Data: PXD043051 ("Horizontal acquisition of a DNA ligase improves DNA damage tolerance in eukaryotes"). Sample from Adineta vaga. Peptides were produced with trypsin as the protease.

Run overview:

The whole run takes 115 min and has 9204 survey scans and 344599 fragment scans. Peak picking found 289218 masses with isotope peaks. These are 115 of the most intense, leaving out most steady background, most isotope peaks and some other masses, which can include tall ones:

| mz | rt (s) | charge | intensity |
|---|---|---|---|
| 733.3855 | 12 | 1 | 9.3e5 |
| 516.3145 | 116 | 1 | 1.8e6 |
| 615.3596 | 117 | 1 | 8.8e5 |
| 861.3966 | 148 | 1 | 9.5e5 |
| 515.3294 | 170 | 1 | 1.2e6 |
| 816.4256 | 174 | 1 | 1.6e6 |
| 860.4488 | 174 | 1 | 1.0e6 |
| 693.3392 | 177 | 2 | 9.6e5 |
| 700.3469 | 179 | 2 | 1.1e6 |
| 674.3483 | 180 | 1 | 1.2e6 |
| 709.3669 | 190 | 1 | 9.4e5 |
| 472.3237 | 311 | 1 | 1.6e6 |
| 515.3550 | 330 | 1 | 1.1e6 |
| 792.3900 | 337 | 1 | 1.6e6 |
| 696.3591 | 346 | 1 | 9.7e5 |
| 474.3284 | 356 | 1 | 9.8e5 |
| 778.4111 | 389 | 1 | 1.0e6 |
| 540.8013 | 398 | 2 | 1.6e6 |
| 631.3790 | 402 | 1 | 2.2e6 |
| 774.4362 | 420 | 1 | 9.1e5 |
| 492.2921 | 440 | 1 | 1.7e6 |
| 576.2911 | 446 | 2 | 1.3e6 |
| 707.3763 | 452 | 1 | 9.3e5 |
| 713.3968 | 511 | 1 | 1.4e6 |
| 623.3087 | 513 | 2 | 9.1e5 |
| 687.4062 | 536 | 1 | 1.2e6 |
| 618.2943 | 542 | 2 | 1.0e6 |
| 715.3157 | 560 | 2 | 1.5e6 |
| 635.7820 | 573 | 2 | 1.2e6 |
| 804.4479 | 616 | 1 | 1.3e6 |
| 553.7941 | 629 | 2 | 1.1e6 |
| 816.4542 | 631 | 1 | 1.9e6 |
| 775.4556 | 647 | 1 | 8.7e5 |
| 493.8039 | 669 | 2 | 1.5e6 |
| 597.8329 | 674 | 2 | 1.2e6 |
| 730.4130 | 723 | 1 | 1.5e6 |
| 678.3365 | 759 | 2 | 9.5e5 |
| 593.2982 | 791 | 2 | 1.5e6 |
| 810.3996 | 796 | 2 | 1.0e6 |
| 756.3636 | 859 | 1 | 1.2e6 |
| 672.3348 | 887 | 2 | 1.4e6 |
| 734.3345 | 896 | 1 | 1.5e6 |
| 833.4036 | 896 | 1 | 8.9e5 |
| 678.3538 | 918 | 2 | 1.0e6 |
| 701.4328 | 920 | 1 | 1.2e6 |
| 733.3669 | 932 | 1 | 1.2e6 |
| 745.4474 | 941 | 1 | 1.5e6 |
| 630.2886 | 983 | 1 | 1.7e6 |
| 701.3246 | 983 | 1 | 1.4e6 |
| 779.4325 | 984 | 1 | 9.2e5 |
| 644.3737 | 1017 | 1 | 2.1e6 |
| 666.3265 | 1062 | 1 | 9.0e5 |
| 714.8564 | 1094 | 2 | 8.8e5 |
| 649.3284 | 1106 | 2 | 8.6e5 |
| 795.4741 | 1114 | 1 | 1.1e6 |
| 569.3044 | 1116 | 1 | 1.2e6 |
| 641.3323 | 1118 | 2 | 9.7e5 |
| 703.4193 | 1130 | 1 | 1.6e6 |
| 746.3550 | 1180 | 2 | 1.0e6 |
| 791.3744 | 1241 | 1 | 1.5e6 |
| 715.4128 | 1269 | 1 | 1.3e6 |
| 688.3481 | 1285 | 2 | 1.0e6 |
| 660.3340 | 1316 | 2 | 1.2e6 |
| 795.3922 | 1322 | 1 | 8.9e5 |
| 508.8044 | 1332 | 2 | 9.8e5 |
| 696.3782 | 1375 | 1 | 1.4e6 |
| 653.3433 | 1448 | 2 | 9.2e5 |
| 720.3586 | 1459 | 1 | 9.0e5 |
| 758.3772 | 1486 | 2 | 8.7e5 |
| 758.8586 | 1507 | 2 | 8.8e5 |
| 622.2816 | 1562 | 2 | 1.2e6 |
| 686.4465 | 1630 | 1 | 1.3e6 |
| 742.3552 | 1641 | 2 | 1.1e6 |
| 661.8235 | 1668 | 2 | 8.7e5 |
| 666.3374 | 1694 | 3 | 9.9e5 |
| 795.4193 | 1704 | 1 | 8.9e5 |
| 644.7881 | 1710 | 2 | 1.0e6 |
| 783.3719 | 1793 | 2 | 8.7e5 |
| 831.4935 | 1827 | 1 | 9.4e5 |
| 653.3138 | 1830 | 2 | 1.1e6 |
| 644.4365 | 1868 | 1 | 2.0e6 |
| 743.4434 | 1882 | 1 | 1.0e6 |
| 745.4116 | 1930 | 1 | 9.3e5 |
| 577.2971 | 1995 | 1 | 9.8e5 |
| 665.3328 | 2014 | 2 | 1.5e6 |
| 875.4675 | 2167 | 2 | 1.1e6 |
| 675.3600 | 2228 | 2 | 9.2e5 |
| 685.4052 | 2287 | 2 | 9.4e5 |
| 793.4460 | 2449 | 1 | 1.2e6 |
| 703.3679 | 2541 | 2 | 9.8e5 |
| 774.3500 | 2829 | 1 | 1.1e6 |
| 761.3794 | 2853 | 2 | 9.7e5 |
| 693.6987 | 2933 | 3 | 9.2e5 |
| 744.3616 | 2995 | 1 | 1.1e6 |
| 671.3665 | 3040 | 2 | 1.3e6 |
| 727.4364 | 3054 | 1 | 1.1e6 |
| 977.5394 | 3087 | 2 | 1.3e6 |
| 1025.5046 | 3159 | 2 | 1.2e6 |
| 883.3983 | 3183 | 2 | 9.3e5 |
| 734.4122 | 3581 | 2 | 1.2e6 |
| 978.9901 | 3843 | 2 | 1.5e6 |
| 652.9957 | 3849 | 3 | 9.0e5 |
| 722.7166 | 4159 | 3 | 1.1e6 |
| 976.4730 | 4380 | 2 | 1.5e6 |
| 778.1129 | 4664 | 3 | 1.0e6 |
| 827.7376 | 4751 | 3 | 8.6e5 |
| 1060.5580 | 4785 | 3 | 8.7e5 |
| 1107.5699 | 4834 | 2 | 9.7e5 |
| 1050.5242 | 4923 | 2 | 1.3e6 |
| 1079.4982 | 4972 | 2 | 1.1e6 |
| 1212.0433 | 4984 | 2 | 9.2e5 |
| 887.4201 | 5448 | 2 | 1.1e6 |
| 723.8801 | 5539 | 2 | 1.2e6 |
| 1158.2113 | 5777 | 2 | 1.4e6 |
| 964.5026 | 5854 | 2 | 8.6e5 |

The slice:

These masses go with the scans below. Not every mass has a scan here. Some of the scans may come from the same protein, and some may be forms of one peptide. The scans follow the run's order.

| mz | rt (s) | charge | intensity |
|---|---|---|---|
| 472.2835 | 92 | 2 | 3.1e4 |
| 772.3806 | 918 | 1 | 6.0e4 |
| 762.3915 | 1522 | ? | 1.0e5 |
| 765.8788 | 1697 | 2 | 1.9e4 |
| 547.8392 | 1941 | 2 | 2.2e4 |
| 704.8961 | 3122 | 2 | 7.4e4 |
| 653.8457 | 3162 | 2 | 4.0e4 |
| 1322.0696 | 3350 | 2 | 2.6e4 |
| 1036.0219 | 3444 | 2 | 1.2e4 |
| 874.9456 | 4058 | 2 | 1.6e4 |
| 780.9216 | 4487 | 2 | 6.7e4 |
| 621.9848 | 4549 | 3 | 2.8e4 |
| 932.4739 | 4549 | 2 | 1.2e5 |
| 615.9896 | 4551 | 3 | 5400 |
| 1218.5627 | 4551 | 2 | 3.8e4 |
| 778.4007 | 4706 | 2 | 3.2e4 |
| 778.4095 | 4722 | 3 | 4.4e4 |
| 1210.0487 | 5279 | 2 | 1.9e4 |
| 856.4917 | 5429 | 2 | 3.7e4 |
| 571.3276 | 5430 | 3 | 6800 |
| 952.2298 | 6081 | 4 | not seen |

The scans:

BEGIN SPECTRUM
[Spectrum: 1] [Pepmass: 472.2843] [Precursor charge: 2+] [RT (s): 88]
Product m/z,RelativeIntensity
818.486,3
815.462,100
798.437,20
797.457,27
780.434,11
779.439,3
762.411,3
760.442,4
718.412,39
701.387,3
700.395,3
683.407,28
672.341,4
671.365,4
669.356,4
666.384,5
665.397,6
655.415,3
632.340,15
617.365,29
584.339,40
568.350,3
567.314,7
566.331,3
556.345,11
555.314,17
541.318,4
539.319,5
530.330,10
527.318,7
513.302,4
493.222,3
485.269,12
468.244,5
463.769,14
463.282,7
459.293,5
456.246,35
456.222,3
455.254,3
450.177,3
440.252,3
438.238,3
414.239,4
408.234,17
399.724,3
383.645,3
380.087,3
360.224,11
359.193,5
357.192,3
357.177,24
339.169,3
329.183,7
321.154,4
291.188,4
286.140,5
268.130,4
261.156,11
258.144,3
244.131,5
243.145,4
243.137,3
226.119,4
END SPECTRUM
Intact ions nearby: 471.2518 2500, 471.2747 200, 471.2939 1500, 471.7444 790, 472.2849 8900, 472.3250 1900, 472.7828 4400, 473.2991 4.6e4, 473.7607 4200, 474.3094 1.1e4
Match: EINKVVNK
Confidence: 0.90
Protein: RuvB-like helicase (EDS130_LOCUS11787, A0A816G2E6, Adineta ricciae)
Fragment assignments: 584.339 b5, 683.407 b6, 797.457 b7, 357.177 b3, 463.769 p-NH3++, 485.269 b4, 360.224 y3, 261.156 y2, 556.345 a5, 780.434 b7-NH3, 463.282 p-H2O++, 567.314 b5-NH3, 329.183 a3, 665.397 b6-H2O, 244.131 y2-NH3, 459.293 y4, 666.384 b6-NH3, 468.244 b4-NH3, 243.145 y2-H2O, 566.331 b5-H2O, 655.415 a6, 779.439 b7-H2O, 243.137 b2, 339.169 b3-H2O

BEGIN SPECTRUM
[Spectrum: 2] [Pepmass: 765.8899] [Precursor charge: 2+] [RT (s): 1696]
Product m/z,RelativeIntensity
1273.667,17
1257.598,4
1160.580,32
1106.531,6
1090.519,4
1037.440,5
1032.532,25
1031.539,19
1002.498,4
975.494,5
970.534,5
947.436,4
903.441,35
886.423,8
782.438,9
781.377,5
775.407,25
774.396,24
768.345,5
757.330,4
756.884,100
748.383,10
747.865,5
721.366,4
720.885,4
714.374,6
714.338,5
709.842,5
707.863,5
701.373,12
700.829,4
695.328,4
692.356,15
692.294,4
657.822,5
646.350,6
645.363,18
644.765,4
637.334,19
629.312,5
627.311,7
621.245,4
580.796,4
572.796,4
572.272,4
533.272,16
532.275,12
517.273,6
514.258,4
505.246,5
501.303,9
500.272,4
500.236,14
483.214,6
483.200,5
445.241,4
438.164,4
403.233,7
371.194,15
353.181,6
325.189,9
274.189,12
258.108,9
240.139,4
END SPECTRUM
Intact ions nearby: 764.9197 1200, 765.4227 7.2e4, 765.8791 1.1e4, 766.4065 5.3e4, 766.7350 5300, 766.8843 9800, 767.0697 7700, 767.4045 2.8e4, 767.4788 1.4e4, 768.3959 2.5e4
Match: no confident match

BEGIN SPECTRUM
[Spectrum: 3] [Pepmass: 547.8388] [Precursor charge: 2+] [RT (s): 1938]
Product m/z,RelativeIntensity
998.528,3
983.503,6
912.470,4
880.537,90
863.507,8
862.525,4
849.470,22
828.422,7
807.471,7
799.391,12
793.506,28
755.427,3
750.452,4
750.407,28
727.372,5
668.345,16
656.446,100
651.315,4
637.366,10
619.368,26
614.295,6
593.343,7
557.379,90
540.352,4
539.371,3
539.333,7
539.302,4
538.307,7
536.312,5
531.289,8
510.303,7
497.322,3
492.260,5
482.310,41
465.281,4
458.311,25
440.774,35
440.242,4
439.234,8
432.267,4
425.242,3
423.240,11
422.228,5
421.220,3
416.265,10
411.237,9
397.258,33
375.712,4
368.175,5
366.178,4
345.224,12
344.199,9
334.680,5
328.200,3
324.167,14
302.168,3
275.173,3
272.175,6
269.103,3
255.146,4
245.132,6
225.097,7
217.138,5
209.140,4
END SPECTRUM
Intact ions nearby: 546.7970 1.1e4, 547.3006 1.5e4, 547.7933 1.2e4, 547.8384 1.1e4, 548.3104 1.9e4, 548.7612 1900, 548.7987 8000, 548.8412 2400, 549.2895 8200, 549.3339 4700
Match: TISHVVIGLR
Confidence: 0.99
Protein: RuvB-like helicase (EDS130_LOCUS11787, A0A816G2E6, Adineta ricciae)
Fragment assignments: 656.446 y6, 557.379 y5, 880.537 y8, 440.774 y8++, 397.258 y7++, 793.506 y7, 619.368 b6-H2O, 458.311 y4, 324.167 internal SHV, 345.224 y3, 637.366 b6, 411.237 a4, 439.234 b4, 863.507 y8-NH3, 225.097 internal SH, 807.471 b8, 510.303 a5, 538.307 b5, 539.333 p-NH3++, 540.352 y5-NH3, 750.452 b7, 862.525 y8-H2O, 421.220 b4-H2O, 497.322 y9++, 302.168 b3, 328.200 y3-NH3

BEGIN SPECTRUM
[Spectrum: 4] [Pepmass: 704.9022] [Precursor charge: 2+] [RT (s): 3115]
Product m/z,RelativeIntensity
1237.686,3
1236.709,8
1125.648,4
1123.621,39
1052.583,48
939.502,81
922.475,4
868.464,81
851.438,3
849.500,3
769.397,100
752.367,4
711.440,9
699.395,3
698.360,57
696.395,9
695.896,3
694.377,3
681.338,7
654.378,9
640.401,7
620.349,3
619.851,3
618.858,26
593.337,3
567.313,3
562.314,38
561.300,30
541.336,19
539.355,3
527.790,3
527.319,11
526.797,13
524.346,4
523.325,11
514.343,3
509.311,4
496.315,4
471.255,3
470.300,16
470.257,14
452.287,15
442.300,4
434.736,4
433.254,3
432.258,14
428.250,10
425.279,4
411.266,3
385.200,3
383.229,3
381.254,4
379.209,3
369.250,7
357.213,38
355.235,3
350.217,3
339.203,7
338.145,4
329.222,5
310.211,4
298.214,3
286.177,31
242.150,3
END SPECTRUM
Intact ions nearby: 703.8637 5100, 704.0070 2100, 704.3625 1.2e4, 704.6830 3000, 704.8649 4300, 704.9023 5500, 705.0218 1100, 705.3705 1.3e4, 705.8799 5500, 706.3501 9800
Match: TALALAVAHELGSR
Confidence: 0.99
Protein: a variant or close relative of RuvB-like helicase (EDS130_LOCUS11787, A0A816G2E6, Adineta ricciae)
Fragment assignments: 769.397 y7, 868.464 y8, 939.502 y9, 698.360 y6, 1052.583 y10, 1123.621 y11, 357.213 b4, 562.314 y11++, 286.177 b3, 561.300 y5, 618.858 y12++, 541.336 b6, 470.300 b5, 452.287 b5-H2O, 470.257 y9++, 432.258 y4, 526.797 y10++, 523.325 b6-H2O, 711.440 b8, 654.378 y13++, 1236.709 y12, 369.250 internal ALAL, 681.338 y6-NH3, 640.401 b7, 339.203 b4-H2O, 442.300 a5, 922.475 y9-NH3, 434.736 y8++, 338.145 internal AHE, 752.367 y7-NH3, 695.896 p-H2O++, 385.200 y7++, 851.438 y8-NH3, 298.214 internal LAL, 379.209 internal AVAH, 242.150 internal AVA, 355.235 internal ALAV

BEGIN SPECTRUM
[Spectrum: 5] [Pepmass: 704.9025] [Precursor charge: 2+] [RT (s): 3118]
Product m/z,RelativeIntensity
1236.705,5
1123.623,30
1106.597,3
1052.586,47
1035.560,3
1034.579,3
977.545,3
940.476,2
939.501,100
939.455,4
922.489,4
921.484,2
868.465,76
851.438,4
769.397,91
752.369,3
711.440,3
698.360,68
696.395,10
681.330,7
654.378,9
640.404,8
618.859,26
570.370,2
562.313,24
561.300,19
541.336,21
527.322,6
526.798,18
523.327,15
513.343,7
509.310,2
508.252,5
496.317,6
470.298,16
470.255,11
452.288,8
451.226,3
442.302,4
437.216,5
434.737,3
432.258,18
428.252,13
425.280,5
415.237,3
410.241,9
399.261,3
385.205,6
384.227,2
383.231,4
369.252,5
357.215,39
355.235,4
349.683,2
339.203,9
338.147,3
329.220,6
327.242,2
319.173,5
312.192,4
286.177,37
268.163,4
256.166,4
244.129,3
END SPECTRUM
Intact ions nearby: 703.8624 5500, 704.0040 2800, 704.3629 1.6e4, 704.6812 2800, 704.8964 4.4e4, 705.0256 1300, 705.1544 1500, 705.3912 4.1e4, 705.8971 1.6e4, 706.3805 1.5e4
The same precursor as scan 4 and at about the same time. Recurring here: that scan's y9++, y10, y10++, y11, y11++, y12, y12++ and y13++.
Match: TALALAVAHELGSR
Confidence: 0.99
Protein: a variant or close relative of RuvB-like helicase (EDS130_LOCUS11787, A0A816G2E6, Adineta ricciae)
Fragment assignments: 939.501 y9, 769.397 y7, 868.465 y8, 698.360 y6, 1052.586 y10, 357.215 b4, 286.177 b3, 1123.623 y11, 618.859 y12++, 562.313 y11++, 541.336 b6, 561.300 y5, 526.798 y10++, 432.258 y4, 470.298 b5, 523.327 b6-H2O, 470.255 y9++, 339.203 b4-H2O, 654.378 y13++, 640.404 b7, 452.288 b5-H2O, 513.343 a6, 681.330 y6-NH3, 329.220 a4, 385.205 y7++, 369.252 internal ALAL, 319.173 y3, 1236.705 y12, 437.216 internal VAHE, 442.302 a5, 256.166 internal ALA, 851.438 y8-NH3, 268.163 b3-H2O, 355.235 internal ALAV, 434.737 y8++, 1035.560 y10-NH3, 338.147 internal AHE, 711.440 b8, 977.545 b10, 1106.597 y11-NH3, 1034.579 y10-H2O, 752.369 y7-NH3, 921.484 y9-H2O

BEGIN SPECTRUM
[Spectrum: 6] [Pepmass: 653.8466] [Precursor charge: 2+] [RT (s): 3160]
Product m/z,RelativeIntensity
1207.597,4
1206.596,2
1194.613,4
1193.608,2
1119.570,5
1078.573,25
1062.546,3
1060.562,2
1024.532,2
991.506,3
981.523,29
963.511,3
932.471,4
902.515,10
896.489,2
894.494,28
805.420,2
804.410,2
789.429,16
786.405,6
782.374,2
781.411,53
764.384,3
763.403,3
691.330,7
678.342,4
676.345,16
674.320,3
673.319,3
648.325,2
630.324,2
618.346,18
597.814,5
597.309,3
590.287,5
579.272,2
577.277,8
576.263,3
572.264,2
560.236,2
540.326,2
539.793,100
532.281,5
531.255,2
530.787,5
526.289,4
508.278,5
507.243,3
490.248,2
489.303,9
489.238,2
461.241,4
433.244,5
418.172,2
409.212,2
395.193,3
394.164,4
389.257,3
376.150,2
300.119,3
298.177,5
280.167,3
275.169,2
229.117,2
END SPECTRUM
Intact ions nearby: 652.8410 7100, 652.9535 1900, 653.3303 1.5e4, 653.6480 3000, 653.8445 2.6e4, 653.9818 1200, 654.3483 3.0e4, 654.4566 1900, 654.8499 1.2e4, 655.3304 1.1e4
Match: LDPSIYETLQK
Confidence: 0.99
Protein: RuvB-like helicase (EDS130_LOCUS11787, A0A816G2E6, Adineta ricciae)
Fragment assignments: 539.793 y9++, 781.411 y6, 981.523 y8, 894.494 y7, 1078.573 y9, 618.346 y5, 489.303 y4, 691.330 internal PSIYET, 298.177 a3, 530.787 y9-H2O++, 508.278 b5-H2O, 590.287 internal PSIYE, 394.164 internal YET, 526.289 b5, 461.241 internal PSIY, 395.193 b4-H2O, 300.119 internal DPS, 763.403 y6-H2O, 764.384 y6-NH3, 597.309 y10++, 963.511 y8-H2O, 507.243 internal IYET, 1060.562 y9-H2O, 229.117 b2, 376.150 internal YET-H2O, 275.169 y2, 1193.608 y10
Looks chimeric with: VSGC(cam)LIVC(cam)IER (2+, m/z 653.34): 577.277 y4, 630.324 b6, 676.345 y5, 789.429 y6, 902.515 y7, 1062.546 y8, 1119.570 y9, 1206.596 y10

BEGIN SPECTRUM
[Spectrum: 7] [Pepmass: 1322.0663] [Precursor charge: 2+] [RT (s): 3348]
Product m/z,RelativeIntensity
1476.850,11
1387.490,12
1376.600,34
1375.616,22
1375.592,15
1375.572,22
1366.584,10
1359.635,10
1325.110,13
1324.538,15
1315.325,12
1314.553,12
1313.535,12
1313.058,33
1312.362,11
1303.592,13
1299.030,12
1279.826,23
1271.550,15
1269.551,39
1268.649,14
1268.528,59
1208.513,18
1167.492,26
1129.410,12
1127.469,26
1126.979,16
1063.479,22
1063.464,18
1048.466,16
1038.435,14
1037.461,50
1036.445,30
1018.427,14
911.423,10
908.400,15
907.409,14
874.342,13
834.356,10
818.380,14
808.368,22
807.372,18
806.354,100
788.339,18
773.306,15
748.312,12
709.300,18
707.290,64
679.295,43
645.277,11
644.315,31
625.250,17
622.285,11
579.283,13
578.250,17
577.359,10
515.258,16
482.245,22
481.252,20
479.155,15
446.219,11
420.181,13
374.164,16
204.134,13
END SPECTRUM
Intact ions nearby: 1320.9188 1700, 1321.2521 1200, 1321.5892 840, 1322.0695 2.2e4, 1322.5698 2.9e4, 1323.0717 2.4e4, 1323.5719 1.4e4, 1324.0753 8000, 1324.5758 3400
Match: EVYEGEVTEMTPTETESSYGGYGK
Confidence: 0.90
Protein: RuvB-like helicase (EDS130_LOCUS11787, A0A816G2E6, Adineta ricciae)
Fragment assignments: 806.354 b7, 707.290 b6, 1268.528 b11, 679.295 y13-H2O++, 1313.058 p-H2O++, 644.315 y6, 1036.445 b9, 1167.492 b10, 788.339 b7-H2O, 578.250 b5, 374.164 b3-H2O, 1048.466 y10, 1375.592 y13, 818.380 y8, 1018.427 b9-H2O, 907.409 b8, 204.134 y2, 1313.535 p-NH3++, 645.277 internal PTETES

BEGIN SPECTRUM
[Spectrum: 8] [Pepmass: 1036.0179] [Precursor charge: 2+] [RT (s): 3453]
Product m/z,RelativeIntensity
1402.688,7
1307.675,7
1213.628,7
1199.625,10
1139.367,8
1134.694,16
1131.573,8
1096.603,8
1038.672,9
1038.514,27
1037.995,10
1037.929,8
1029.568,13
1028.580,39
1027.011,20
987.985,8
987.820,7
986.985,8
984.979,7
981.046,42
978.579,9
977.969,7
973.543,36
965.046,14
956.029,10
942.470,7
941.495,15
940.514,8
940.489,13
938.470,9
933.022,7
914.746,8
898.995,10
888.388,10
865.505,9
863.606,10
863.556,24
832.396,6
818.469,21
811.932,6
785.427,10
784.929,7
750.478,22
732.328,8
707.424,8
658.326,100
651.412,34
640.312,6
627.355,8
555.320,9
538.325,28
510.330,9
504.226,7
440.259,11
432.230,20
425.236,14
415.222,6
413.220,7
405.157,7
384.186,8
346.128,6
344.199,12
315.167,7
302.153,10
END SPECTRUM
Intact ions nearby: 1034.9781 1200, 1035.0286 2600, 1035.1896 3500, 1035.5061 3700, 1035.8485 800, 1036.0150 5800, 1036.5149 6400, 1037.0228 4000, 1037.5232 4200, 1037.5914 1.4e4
Match: VPFC(cam)PMVGSEVYSTEIKK
Confidence: 0.60
Protein: RuvB-like helicase (EDS130_LOCUS11787, A0A816G2E6, Adineta ricciae), if the peptide is right
Fragment assignments: 1027.011 p-H2O++, 344.199 b3, 1096.603 y9, 732.328 b6, 504.226 b4, 977.969 y17-NH3++

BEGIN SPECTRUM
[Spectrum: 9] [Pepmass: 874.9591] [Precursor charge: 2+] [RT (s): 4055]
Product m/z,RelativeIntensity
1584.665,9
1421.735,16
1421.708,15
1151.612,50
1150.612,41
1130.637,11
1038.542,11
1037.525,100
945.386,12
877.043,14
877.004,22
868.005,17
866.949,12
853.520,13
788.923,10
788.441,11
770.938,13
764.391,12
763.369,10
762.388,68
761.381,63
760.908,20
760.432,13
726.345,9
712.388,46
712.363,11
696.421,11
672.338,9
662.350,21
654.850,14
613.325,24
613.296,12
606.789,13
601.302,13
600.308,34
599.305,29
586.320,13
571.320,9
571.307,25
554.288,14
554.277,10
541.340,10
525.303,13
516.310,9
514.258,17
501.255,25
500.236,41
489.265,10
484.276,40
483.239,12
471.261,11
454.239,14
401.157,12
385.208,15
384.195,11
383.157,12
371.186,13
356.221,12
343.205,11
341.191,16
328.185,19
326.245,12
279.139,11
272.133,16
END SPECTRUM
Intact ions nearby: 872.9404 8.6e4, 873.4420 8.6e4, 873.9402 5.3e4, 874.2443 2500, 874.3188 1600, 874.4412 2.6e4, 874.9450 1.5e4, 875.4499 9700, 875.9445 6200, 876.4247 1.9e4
Match: VEVGDVIYIEANSGGVK
Confidence: 0.90
Protein: RuvB-like helicase (EDS130_LOCUS11787, A0A816G2E6, Adineta ricciae)
Fragment assignments: 1037.525 y10, 761.381 y8, 1151.612 y11 isotope, 712.388 b7, 1150.612 y11, 500.236 b5, 599.305 b6, 571.307 a6, 760.908 y15++, 328.185 b3, 1421.735 y14, 385.208 b4

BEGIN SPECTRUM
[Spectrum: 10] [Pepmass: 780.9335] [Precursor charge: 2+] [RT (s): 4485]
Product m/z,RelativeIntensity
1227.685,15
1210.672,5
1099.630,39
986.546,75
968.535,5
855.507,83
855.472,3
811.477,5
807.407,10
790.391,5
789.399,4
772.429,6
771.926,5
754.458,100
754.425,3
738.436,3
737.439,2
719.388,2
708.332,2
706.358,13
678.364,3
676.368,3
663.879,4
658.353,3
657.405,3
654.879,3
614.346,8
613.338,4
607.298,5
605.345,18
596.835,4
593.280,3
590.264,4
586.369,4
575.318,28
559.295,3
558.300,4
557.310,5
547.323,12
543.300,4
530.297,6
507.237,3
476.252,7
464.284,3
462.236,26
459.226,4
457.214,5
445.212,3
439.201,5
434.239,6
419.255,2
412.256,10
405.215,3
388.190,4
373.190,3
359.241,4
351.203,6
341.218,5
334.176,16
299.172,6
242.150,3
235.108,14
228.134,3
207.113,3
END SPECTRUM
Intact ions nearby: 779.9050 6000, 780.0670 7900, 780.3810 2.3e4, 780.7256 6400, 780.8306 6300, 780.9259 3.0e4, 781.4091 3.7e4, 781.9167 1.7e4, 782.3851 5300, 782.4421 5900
Match: YAVQLMTPANILAR
Confidence: 0.99
Protein: RuvB-like helicase (EDS130_LOCUS11787, A0A816G2E6, Adineta ricciae)
Fragment assignments: 754.458 y7, 855.507 y8, 986.546 y9, 1099.630 y10, 575.318 b5, 462.236 b4, 605.345 y11-H2O++, 334.176 b3, 1227.685 y11, 235.108 b2, 706.358 b6, 547.323 a5, 807.407 b7, 412.256 internal AVQL, 614.346 y11++, 772.429 p-NH3++, 299.172 internal AVQ, 434.239 a4, 771.926 p-H2O++, 1210.672 y11-NH3, 341.218 internal VQL, 968.535 y9-H2O, 557.310 b5-H2O, 790.391 b7-NH3, 789.399 b7-H2O, 359.241 y3, 663.879 y12++, 586.369 y5, 558.300 b5-NH3, 207.113 a2, 445.212 b4-NH3, 678.364 a6, 228.134 internal VQ, 373.190 internal QLM, 657.405 y6, 654.879 y12-H2O++, 242.150 internal QL, 419.255 y8-H2O++, 737.439 y7-NH3

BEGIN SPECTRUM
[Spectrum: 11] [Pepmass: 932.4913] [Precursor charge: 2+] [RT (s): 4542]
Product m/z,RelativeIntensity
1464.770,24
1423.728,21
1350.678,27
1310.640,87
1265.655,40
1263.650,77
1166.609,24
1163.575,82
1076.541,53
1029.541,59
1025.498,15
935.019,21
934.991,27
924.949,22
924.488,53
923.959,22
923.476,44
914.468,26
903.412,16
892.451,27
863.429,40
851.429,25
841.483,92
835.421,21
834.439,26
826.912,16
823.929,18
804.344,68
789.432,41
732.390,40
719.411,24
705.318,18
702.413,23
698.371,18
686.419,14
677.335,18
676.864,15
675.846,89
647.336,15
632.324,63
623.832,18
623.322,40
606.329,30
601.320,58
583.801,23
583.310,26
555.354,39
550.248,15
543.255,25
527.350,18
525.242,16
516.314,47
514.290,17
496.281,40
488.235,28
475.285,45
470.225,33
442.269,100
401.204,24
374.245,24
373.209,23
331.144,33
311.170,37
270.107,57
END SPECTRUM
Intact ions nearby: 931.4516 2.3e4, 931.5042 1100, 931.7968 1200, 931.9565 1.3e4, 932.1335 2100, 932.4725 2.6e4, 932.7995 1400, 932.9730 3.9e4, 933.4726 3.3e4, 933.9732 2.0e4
Match: GTEILSPHGMPLDLLDR
Confidence: 0.99
Protein: RuvB-like helicase (EDS130_LOCUS11787, A0A816G2E6, Adineta ricciae)
Fragment assignments: 841.483 y7, 675.846 y12++, 1263.650 y11, 632.324 y11++, 1029.541 y9, 601.320 b6, 270.107 b3-H2O, 516.314 y4, 923.476 p-H2O++, 623.322 y11-H2O++, 732.390 y13++, 496.281 b5-H2O, 1350.678 y12, 892.451 b9, 583.310 b6-H2O, 401.204 b4, 1166.609 y10, 583.801 y10++, 373.209 a4, 923.959 p-NH3++, 835.421 b8, 698.371 b7, 514.290 b5

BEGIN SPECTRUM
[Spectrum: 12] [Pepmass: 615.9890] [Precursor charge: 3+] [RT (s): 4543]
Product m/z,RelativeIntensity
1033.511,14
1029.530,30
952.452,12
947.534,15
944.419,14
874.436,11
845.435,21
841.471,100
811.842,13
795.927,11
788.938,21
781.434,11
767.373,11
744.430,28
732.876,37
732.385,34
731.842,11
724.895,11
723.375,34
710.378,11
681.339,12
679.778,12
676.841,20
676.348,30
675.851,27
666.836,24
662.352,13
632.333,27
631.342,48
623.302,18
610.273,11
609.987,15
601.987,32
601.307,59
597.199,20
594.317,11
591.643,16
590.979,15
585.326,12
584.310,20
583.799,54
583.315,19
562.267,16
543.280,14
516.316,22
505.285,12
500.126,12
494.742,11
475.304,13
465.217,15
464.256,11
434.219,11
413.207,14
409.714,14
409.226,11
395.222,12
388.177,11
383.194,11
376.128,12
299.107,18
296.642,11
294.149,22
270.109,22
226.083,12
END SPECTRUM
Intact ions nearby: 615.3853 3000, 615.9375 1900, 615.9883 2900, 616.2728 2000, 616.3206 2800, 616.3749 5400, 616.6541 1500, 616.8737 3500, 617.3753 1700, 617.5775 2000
Relative to scan 11, the neutral mass is about 18.02 Da lighter. Recurring here: scan 11's y4, y7, y9, y10++, y11++, y12++ and y13++. Moved by the same mass: that scan's b9 to 874.436.
Match: GT(-h2o)EILSPHGMPLDLLDR
Confidence: 0.65
Other possibilities: GTE(-h2o)ILSPHGMPLDLLDR (confidence 0.25)
The site of the modification is ambiguous.
Protein: RuvB-like helicase (EDS130_LOCUS11787, A0A816G2E6, Adineta ricciae)
Fragment assignments for the leading candidate: 841.471 y7, 583.799 y10++, 631.342 y5, 732.385 y13++, 723.375 y13-H2O++, 1029.530 y9, 676.348 y12++ isotope, 744.430 y6, 632.333 y11++, 675.851 y12++, 666.836 y12-H2O++, 270.109 b3, 516.316 y4, 788.938 y14++, 583.315 b6, 609.987 p-H2O+++, 662.352 b7-H2O, 874.436 b9, 383.194 b4

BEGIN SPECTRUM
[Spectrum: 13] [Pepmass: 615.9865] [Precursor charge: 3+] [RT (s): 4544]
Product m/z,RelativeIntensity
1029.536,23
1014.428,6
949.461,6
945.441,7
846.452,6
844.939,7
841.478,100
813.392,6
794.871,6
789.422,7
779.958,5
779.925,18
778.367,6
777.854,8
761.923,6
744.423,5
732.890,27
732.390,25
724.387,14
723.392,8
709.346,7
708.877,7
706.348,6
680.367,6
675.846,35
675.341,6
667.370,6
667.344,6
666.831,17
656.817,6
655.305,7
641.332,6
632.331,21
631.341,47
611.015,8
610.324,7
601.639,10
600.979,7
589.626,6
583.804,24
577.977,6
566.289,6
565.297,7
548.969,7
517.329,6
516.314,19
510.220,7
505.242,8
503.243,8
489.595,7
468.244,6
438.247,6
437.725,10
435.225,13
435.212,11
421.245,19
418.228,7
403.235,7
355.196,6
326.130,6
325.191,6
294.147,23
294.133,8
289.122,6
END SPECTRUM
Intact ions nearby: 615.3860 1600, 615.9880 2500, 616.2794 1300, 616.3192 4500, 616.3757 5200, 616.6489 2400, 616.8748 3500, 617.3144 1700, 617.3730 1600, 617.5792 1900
Match: GT(-h2o)EILSPHGMPLDLLDR
Confidence: 0.40
Other possibilities: GTE(-h2o)ILSPHGMPLDLLDR (confidence 0.15); GTEILS(-h2o)PHGMPLDLLDR (confidence 0.15)
The site of the modification is ambiguous.
Protein: RuvB-like helicase (EDS130_LOCUS11787, A0A816G2E6, Adineta ricciae), if the peptide is right
Fragment assignments for the leading candidate: 841.478 y7, 631.341 y5, 675.846 y12++, 732.890 y13++ isotope, 732.390 y13++, 583.804 y10++, 1029.536 y9, 632.331 y11++, 421.245 y7++, 516.314 y4, 779.925 y14-H2O++, 666.831 y12-H2O++, 437.725 b9++, 723.392 y13-H2O++, 503.243 b10++, 565.297 b6-H2O, 403.235 y3, 844.939 y15-NH3++, 656.817 b13-H2O++, 680.367 b7, 667.370 internal PLDLLD, 326.130 internal HGM, 744.423 y6

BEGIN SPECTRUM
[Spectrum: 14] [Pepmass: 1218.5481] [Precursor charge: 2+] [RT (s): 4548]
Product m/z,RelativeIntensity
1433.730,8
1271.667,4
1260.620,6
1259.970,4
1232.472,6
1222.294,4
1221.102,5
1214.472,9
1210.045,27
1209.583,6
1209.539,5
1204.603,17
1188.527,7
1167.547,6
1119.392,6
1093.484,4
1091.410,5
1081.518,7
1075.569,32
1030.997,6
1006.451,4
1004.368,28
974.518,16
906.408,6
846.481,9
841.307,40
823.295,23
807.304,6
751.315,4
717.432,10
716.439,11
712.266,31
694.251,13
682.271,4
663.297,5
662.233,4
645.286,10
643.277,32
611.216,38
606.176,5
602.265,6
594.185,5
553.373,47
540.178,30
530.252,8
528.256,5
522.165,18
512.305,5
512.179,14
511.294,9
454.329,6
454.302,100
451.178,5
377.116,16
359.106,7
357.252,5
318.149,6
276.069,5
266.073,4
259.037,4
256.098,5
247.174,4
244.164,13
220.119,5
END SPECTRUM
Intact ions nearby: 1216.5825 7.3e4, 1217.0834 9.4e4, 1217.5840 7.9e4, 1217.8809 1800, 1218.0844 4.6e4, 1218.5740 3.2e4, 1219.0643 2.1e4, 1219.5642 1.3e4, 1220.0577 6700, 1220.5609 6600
Match: C(cam)DTYATEYDLETEEYVPLPK
Confidence: 0.99
Protein: RuvB-like helicase (EDS130_LOCUS11787, A0A816G2E6, Adineta ricciae)
Fragment assignments: 454.302 y4, 553.373 y5, 841.307 b7, 611.216 b5, 1075.569 y9, 712.266 b6, 540.178 b4, 1004.368 b8, 1210.045 p-NH3++, 823.295 b7-H2O, 522.165 b4-H2O, 1204.603 y10, 377.116 b3, 974.518 y8, 244.164 y2, 694.251 b6-H2O, 716.439 y6, 1214.472 b10-H2O, 359.106 b3-H2O, 1119.392 b9, 1232.472 b10, 357.252 y3, 276.069 b2, 1209.539 p-H2O++, 1091.410 a9

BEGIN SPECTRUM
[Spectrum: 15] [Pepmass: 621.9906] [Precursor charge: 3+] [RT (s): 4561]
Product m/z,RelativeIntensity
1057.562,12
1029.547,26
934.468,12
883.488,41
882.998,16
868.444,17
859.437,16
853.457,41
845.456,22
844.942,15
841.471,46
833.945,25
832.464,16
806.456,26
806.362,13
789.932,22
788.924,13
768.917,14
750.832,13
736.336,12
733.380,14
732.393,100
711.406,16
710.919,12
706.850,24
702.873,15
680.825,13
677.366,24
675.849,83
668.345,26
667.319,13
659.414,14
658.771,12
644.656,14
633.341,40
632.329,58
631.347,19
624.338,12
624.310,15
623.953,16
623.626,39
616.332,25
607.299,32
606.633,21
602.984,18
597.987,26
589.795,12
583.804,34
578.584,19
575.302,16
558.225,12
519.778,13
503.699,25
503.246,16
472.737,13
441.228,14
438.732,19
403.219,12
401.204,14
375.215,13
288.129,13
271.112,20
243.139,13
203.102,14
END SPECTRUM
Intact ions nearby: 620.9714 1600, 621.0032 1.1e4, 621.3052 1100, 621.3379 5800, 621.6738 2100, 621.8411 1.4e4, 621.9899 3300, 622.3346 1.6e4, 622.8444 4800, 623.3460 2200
Same neutral mass as scan 11, in a different charge state and at about the same time. Recurring here: that scan's b4, y7, y9, y10++, y11++, y12++ and y13++.
Match: GTEILSPHGMPLDLLDR
Confidence: 0.99
Protein: RuvB-like helicase (EDS130_LOCUS11787, A0A816G2E6, Adineta ricciae)
Fragment assignments: 732.393 y13++, 675.849 y12++, 632.329 y11++, 841.471 y7, 853.457 y15++, 583.804 y10++, 1029.547 y9, 631.347 y5, 602.984 y16+++, 503.246 b10-H2O++, 844.942 y15-NH3++, 401.204 b4, 788.924 y14++

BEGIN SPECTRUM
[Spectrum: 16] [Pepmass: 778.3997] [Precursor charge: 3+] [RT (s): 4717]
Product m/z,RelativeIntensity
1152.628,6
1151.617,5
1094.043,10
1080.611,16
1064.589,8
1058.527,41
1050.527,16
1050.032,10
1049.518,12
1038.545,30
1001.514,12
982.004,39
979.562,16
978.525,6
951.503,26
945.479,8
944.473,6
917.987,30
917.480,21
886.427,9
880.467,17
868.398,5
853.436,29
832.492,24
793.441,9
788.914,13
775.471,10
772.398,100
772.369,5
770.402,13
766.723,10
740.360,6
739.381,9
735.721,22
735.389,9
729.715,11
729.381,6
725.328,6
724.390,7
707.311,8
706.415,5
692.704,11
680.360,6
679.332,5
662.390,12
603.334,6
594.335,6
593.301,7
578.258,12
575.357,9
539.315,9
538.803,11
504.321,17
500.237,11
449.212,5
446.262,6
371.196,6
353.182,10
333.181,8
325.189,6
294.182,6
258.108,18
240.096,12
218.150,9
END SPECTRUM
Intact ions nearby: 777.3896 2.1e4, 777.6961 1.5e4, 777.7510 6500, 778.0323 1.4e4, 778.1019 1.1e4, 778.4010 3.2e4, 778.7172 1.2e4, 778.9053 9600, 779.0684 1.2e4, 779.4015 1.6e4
Match: not identified

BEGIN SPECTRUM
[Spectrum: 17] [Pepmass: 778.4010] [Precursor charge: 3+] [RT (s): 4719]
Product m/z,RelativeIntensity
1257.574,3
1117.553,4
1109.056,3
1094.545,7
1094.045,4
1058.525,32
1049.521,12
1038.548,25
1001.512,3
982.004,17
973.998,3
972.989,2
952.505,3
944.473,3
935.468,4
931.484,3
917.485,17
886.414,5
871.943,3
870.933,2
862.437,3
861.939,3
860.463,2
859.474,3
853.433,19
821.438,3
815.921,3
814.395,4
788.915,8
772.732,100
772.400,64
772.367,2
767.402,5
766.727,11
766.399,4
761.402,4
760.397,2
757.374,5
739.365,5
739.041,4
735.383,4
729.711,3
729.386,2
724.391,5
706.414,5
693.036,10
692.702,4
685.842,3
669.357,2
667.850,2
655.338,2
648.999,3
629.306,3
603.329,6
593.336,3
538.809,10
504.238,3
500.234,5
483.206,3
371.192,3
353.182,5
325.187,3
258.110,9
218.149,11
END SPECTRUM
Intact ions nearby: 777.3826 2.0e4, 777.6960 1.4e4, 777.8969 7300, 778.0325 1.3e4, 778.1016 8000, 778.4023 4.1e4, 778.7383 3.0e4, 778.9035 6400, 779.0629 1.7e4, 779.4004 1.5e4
Match: no confident match

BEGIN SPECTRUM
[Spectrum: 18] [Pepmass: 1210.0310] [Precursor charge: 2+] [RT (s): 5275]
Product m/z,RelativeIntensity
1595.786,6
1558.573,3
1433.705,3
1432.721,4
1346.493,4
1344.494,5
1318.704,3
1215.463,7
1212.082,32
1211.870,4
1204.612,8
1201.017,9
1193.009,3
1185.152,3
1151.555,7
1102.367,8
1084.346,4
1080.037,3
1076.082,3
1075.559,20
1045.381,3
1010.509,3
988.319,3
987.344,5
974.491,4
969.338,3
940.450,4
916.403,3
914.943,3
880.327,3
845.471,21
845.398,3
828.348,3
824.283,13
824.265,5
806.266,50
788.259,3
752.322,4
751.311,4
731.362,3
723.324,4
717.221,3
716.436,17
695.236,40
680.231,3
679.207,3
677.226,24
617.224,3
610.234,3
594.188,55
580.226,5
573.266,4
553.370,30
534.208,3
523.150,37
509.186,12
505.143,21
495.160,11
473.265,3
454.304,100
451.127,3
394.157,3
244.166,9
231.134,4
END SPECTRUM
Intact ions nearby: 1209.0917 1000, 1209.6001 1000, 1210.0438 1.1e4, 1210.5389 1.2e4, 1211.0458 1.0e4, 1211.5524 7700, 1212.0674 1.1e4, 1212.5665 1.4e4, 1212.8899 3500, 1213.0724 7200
Compared with scan 14, this peptide measures about 17.03 Da lighter. Recurring here: scan 14's y2, y4, y5, y6, y9 and y10. Moved by the same mass: scan 14's b4 to 523.150, b5 to 594.188, b6 to 695.236, b7 to 824.283, b8 to 987.344.
Match: C(pyrocam)DTYATEYDLETEEYVPLPK
Confidence: 0.70
Protein: RuvB-like helicase (EDS130_LOCUS11787, A0A816G2E6, Adineta ricciae), if the peptide is right
Fragment assignments: 454.304 y4, 594.188 b5, 806.266 b7-H2O, 695.236 b6, 523.150 b4, 553.370 y5, 677.226 b6-H2O, 505.143 b4-H2O, 845.471 y7, 1075.559 y9, 716.436 y6, 824.283 b7, 509.186 internal TEYD, 244.166 y2, 1201.017 p-H2O++, 1204.612 y10, 1102.367 b9, 1215.463 b10, 1595.786 y13, 1344.494 b11, 987.344 b8, 940.450 y16-NH3++, 1432.721 y12, 969.338 b8-H2O

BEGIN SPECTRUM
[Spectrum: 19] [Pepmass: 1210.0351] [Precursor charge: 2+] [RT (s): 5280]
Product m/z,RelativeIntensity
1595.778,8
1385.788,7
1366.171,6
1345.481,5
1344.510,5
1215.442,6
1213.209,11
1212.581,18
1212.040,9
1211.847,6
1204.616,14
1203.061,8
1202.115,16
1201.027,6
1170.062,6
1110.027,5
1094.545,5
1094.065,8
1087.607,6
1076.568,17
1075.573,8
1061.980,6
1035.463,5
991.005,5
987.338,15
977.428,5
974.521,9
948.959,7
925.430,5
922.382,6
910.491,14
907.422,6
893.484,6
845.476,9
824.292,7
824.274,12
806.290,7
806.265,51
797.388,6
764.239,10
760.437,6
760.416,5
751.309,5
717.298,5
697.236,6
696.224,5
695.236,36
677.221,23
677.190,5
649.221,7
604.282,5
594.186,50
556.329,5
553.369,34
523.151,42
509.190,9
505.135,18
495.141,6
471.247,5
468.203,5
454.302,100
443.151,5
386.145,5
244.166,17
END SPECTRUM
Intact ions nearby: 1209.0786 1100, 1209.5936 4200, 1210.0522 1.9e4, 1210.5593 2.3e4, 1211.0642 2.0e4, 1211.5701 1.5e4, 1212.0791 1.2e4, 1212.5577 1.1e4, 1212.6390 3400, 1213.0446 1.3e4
Against scan 14, the neutral mass is about 17.03 Da lighter. Shared peaks include that scan's y2, y4, y5, y8, y9 and y10. Shifted by that mass: scan 14's b4 to 523.151, b5 to 594.186, b6 to 695.236, b7 to 824.274, b8 to 987.338.
Match: C(pyrocam)DTYATEYDLETEEYVPLPK
Confidence: 0.70
Protein: RuvB-like helicase (EDS130_LOCUS11787, A0A816G2E6, Adineta ricciae), if the peptide is right
Fragment assignments: 454.302 y4, 806.265 b7-H2O, 594.186 b5, 523.151 b4, 695.236 b6, 553.369 y5, 677.221 b6-H2O, 505.135 b4-H2O, 244.166 y2, 987.338 b8, 1204.616 y10, 824.274 b7, 845.476 y7, 509.190 internal TEYD, 974.521 y8, 1595.778 y13, 1075.573 y9, 948.959 y16++, 1201.027 p-H2O++, 1215.442 b10, 1344.510 b11

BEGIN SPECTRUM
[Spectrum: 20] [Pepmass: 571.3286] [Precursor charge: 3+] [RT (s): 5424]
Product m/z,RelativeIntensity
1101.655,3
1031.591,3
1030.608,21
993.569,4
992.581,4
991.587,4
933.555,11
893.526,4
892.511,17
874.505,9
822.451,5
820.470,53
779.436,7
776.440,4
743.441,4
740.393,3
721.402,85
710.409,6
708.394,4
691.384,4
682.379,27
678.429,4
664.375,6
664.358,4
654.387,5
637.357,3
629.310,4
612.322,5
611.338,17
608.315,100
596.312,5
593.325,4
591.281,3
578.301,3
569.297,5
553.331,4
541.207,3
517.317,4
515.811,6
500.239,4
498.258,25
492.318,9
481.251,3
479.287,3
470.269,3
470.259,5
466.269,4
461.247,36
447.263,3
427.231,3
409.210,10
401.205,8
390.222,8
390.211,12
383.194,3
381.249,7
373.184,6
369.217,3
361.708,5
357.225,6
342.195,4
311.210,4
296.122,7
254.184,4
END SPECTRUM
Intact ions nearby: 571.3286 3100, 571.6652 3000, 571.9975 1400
Match: ALESPLAPIVIFATNR
Confidence: 0.99
Protein: RuvB-like helicase (EDS130_LOCUS11787, A0A816G2E6, Adineta ricciae)
Fragment assignments: 608.315 y5, 721.402 y6, 820.470 y7, 461.247 y4, 682.379 b7, 498.258 b5, 1030.608 y9, 892.511 b9, 611.338 b6, 390.211 y3, 933.555 y8, 492.318 internal PLAPI, 874.505 b9-H2O, 401.205 b4, 779.436 b8, 381.249 internal APIV, 373.184 y3-NH3, 515.811 y9++, 470.259 a5, 654.387 a7, 593.325 b6-H2O, 991.587 b10, 369.217 internal SPLA, 1101.655 y10, 383.194 b4-H2O

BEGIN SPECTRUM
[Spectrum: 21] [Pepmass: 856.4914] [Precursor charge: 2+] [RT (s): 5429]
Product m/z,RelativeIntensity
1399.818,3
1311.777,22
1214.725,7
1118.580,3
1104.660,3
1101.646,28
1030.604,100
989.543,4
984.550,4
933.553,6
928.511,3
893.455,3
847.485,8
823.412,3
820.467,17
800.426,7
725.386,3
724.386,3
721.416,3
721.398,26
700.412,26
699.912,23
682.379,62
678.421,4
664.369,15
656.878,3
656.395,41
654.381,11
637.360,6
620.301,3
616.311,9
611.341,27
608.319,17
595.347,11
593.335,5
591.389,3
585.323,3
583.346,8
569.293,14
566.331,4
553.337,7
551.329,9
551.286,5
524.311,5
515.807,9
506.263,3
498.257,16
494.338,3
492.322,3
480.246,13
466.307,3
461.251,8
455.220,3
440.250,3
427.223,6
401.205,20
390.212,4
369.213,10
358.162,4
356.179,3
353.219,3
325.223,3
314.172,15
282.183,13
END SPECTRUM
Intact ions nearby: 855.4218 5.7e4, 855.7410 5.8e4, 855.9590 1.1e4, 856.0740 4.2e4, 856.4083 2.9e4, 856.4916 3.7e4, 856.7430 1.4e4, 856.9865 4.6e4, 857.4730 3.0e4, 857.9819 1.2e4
The same neutral mass as scan 20, in a different charge state and at about the same time. The peaks in common include that scan's y4, y5, y6, y7, y8, y9, y9++ and y10.
Match: ALESPLAPIVIFATNR
Confidence: 0.99
Protein: RuvB-like helicase (EDS130_LOCUS11787, A0A816G2E6, Adineta ricciae)
Fragment assignments: 1030.604 y9, 682.379 b7, 656.395 y12++, 1101.646 y10, 611.341 b6, 700.412 y13++ isotope, 721.398 y6, 699.912 y13++, 1311.777 y12, 401.205 b4, 820.467 y7, 608.319 y5, 498.257 b5, 664.369 b7-H2O, 314.172 b3, 480.246 b5-H2O, 282.183 internal PLA, 654.381 a7, 369.213 internal SPLA, 551.329 y10++, 515.807 y9++, 847.485 p-H2O++, 583.346 a6, 461.251 y4, 1214.725 y11, 933.553 y8, 427.223 internal LESP, 593.335 b6-H2O, 390.212 y3, 1104.660 b11, 591.389 internal PLAPIV, 492.322 internal PLAPI

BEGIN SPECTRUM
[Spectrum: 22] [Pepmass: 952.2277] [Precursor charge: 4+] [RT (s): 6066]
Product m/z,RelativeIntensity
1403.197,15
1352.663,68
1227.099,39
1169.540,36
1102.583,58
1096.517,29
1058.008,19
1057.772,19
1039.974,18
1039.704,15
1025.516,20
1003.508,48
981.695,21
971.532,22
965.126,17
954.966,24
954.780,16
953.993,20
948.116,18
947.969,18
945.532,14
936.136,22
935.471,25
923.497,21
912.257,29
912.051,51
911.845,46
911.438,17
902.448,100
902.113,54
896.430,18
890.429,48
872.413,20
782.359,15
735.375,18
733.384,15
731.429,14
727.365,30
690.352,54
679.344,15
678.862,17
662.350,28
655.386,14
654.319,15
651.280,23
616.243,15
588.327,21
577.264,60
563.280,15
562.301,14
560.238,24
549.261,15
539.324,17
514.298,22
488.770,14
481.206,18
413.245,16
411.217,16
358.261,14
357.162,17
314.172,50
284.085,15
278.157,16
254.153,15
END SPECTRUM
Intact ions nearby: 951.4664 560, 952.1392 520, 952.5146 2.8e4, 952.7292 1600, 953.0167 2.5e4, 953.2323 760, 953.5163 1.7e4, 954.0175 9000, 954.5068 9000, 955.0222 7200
Match: YIDQGIAELVPGVLFIDEVHMLDIEC(cam)FTYLHR
Confidence: 0.60
Protein: RuvB-like helicase (EDS130_LOCUS11787, A0A816G2E6, Adineta ricciae), if the peptide is right
Fragment assignments: 902.448 y22+++ isotope, 1352.663 y22++, 577.264 b5, 1102.583 b10, 690.352 b6, 902.113 y22+++, 314.172 internal IAE, 1003.508 b9, 890.429 b8, 1169.540 y18++, 662.350 a6, 560.238 b5-NH3, 588.327 y4, 872.413 b8-H2O, 481.206 internal DEVH, 947.969 p-NH3++++, 254.153 internal VPG

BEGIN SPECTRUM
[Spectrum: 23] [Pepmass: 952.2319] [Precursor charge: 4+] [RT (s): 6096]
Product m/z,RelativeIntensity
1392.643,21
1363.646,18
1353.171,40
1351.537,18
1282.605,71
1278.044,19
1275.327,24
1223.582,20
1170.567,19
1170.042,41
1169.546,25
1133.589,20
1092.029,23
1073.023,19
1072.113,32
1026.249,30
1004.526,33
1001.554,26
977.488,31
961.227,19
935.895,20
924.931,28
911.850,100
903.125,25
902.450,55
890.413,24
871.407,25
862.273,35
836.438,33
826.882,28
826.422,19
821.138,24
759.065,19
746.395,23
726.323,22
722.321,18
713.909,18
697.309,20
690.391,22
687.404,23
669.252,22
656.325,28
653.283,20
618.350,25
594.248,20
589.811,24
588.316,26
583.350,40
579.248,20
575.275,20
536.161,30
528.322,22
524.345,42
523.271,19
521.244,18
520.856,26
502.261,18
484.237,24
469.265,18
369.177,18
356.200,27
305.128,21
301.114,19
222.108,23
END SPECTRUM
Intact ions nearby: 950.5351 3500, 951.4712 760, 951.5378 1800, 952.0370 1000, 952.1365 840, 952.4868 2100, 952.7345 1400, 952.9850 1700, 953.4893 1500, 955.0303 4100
Match: YIDQGIAELVPGVLFIDEVHMLDIEC(cam)FTYLHR
Confidence: 0.60
Protein: RuvB-like helicase (EDS130_LOCUS11787, A0A816G2E6, Adineta ricciae), if the peptide is right
Fragment assignments: 1170.042 y18++ isotope, 836.438 y6, 588.316 y4, 1169.546 y18++, 890.413 b8

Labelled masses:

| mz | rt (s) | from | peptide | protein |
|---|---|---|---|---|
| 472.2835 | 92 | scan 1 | EINKVVNK | RuvB-like helicase (A0A816G2E6) |
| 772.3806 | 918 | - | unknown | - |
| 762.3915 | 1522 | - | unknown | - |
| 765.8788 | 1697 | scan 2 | unknown | - |
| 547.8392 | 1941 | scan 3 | TISHVVIGLR | RuvB-like helicase (A0A816G2E6) |
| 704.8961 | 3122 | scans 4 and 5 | TALALAVAHELGSR | a variant or close relative of RuvB-like helicase (A0A816G2E6) |
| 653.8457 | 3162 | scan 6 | LDPSIYETLQK | RuvB-like helicase (A0A816G2E6) |
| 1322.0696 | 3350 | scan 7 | EVYEGEVTEMTPTETESSYGGYGK | RuvB-like helicase (A0A816G2E6) |
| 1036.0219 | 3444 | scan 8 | VPFC(cam)PMVGSEVYSTEIKK (uncertain) | RuvB-like helicase (A0A816G2E6), if the peptide is right |
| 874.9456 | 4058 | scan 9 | VEVGDVIYIEANSGGVK | RuvB-like helicase (A0A816G2E6) |
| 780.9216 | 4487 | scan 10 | YAVQLMTPANILAR | RuvB-like helicase (A0A816G2E6) |
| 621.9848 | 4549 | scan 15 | GTEILSPHGMPLDLLDR | RuvB-like helicase (A0A816G2E6) |
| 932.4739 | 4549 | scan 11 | GTEILSPHGMPLDLLDR | RuvB-like helicase (A0A816G2E6) |
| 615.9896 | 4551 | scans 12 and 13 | GT(-h2o)EILSPHGMPLDLLDR (site uncertain) | RuvB-like helicase (A0A816G2E6) |
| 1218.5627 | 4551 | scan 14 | C(cam)DTYATEYDLETEEYVPLPK | RuvB-like helicase (A0A816G2E6) |
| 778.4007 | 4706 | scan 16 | unknown | - |
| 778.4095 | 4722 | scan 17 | unknown | - |
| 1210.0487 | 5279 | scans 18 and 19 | C(pyrocam)DTYATEYDLETEEYVPLPK (uncertain) | RuvB-like helicase (A0A816G2E6), if the peptide is right |
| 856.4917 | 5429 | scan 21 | ALESPLAPIVIFATNR | RuvB-like helicase (A0A816G2E6) |
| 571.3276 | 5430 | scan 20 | ALESPLAPIVIFATNR | RuvB-like helicase (A0A816G2E6) |
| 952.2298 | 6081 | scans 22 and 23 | YIDQGIAELVPGVLFIDEVHMLDIEC(cam)FTYLHR (uncertain) | RuvB-like helicase (A0A816G2E6), if the peptide is right |

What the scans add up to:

- Scans 1, 3, 4, 5, 6, 7, 9, 10, 11, 12, 14, 15, 20 and 21: 10 peptides of RuvB-like helicase (EDS130_LOCUS11787, A0A816G2E6, Adineta ricciae) or of its close relatives. Scans 8, 13, 18, 19, 22 and 23 may belong here too.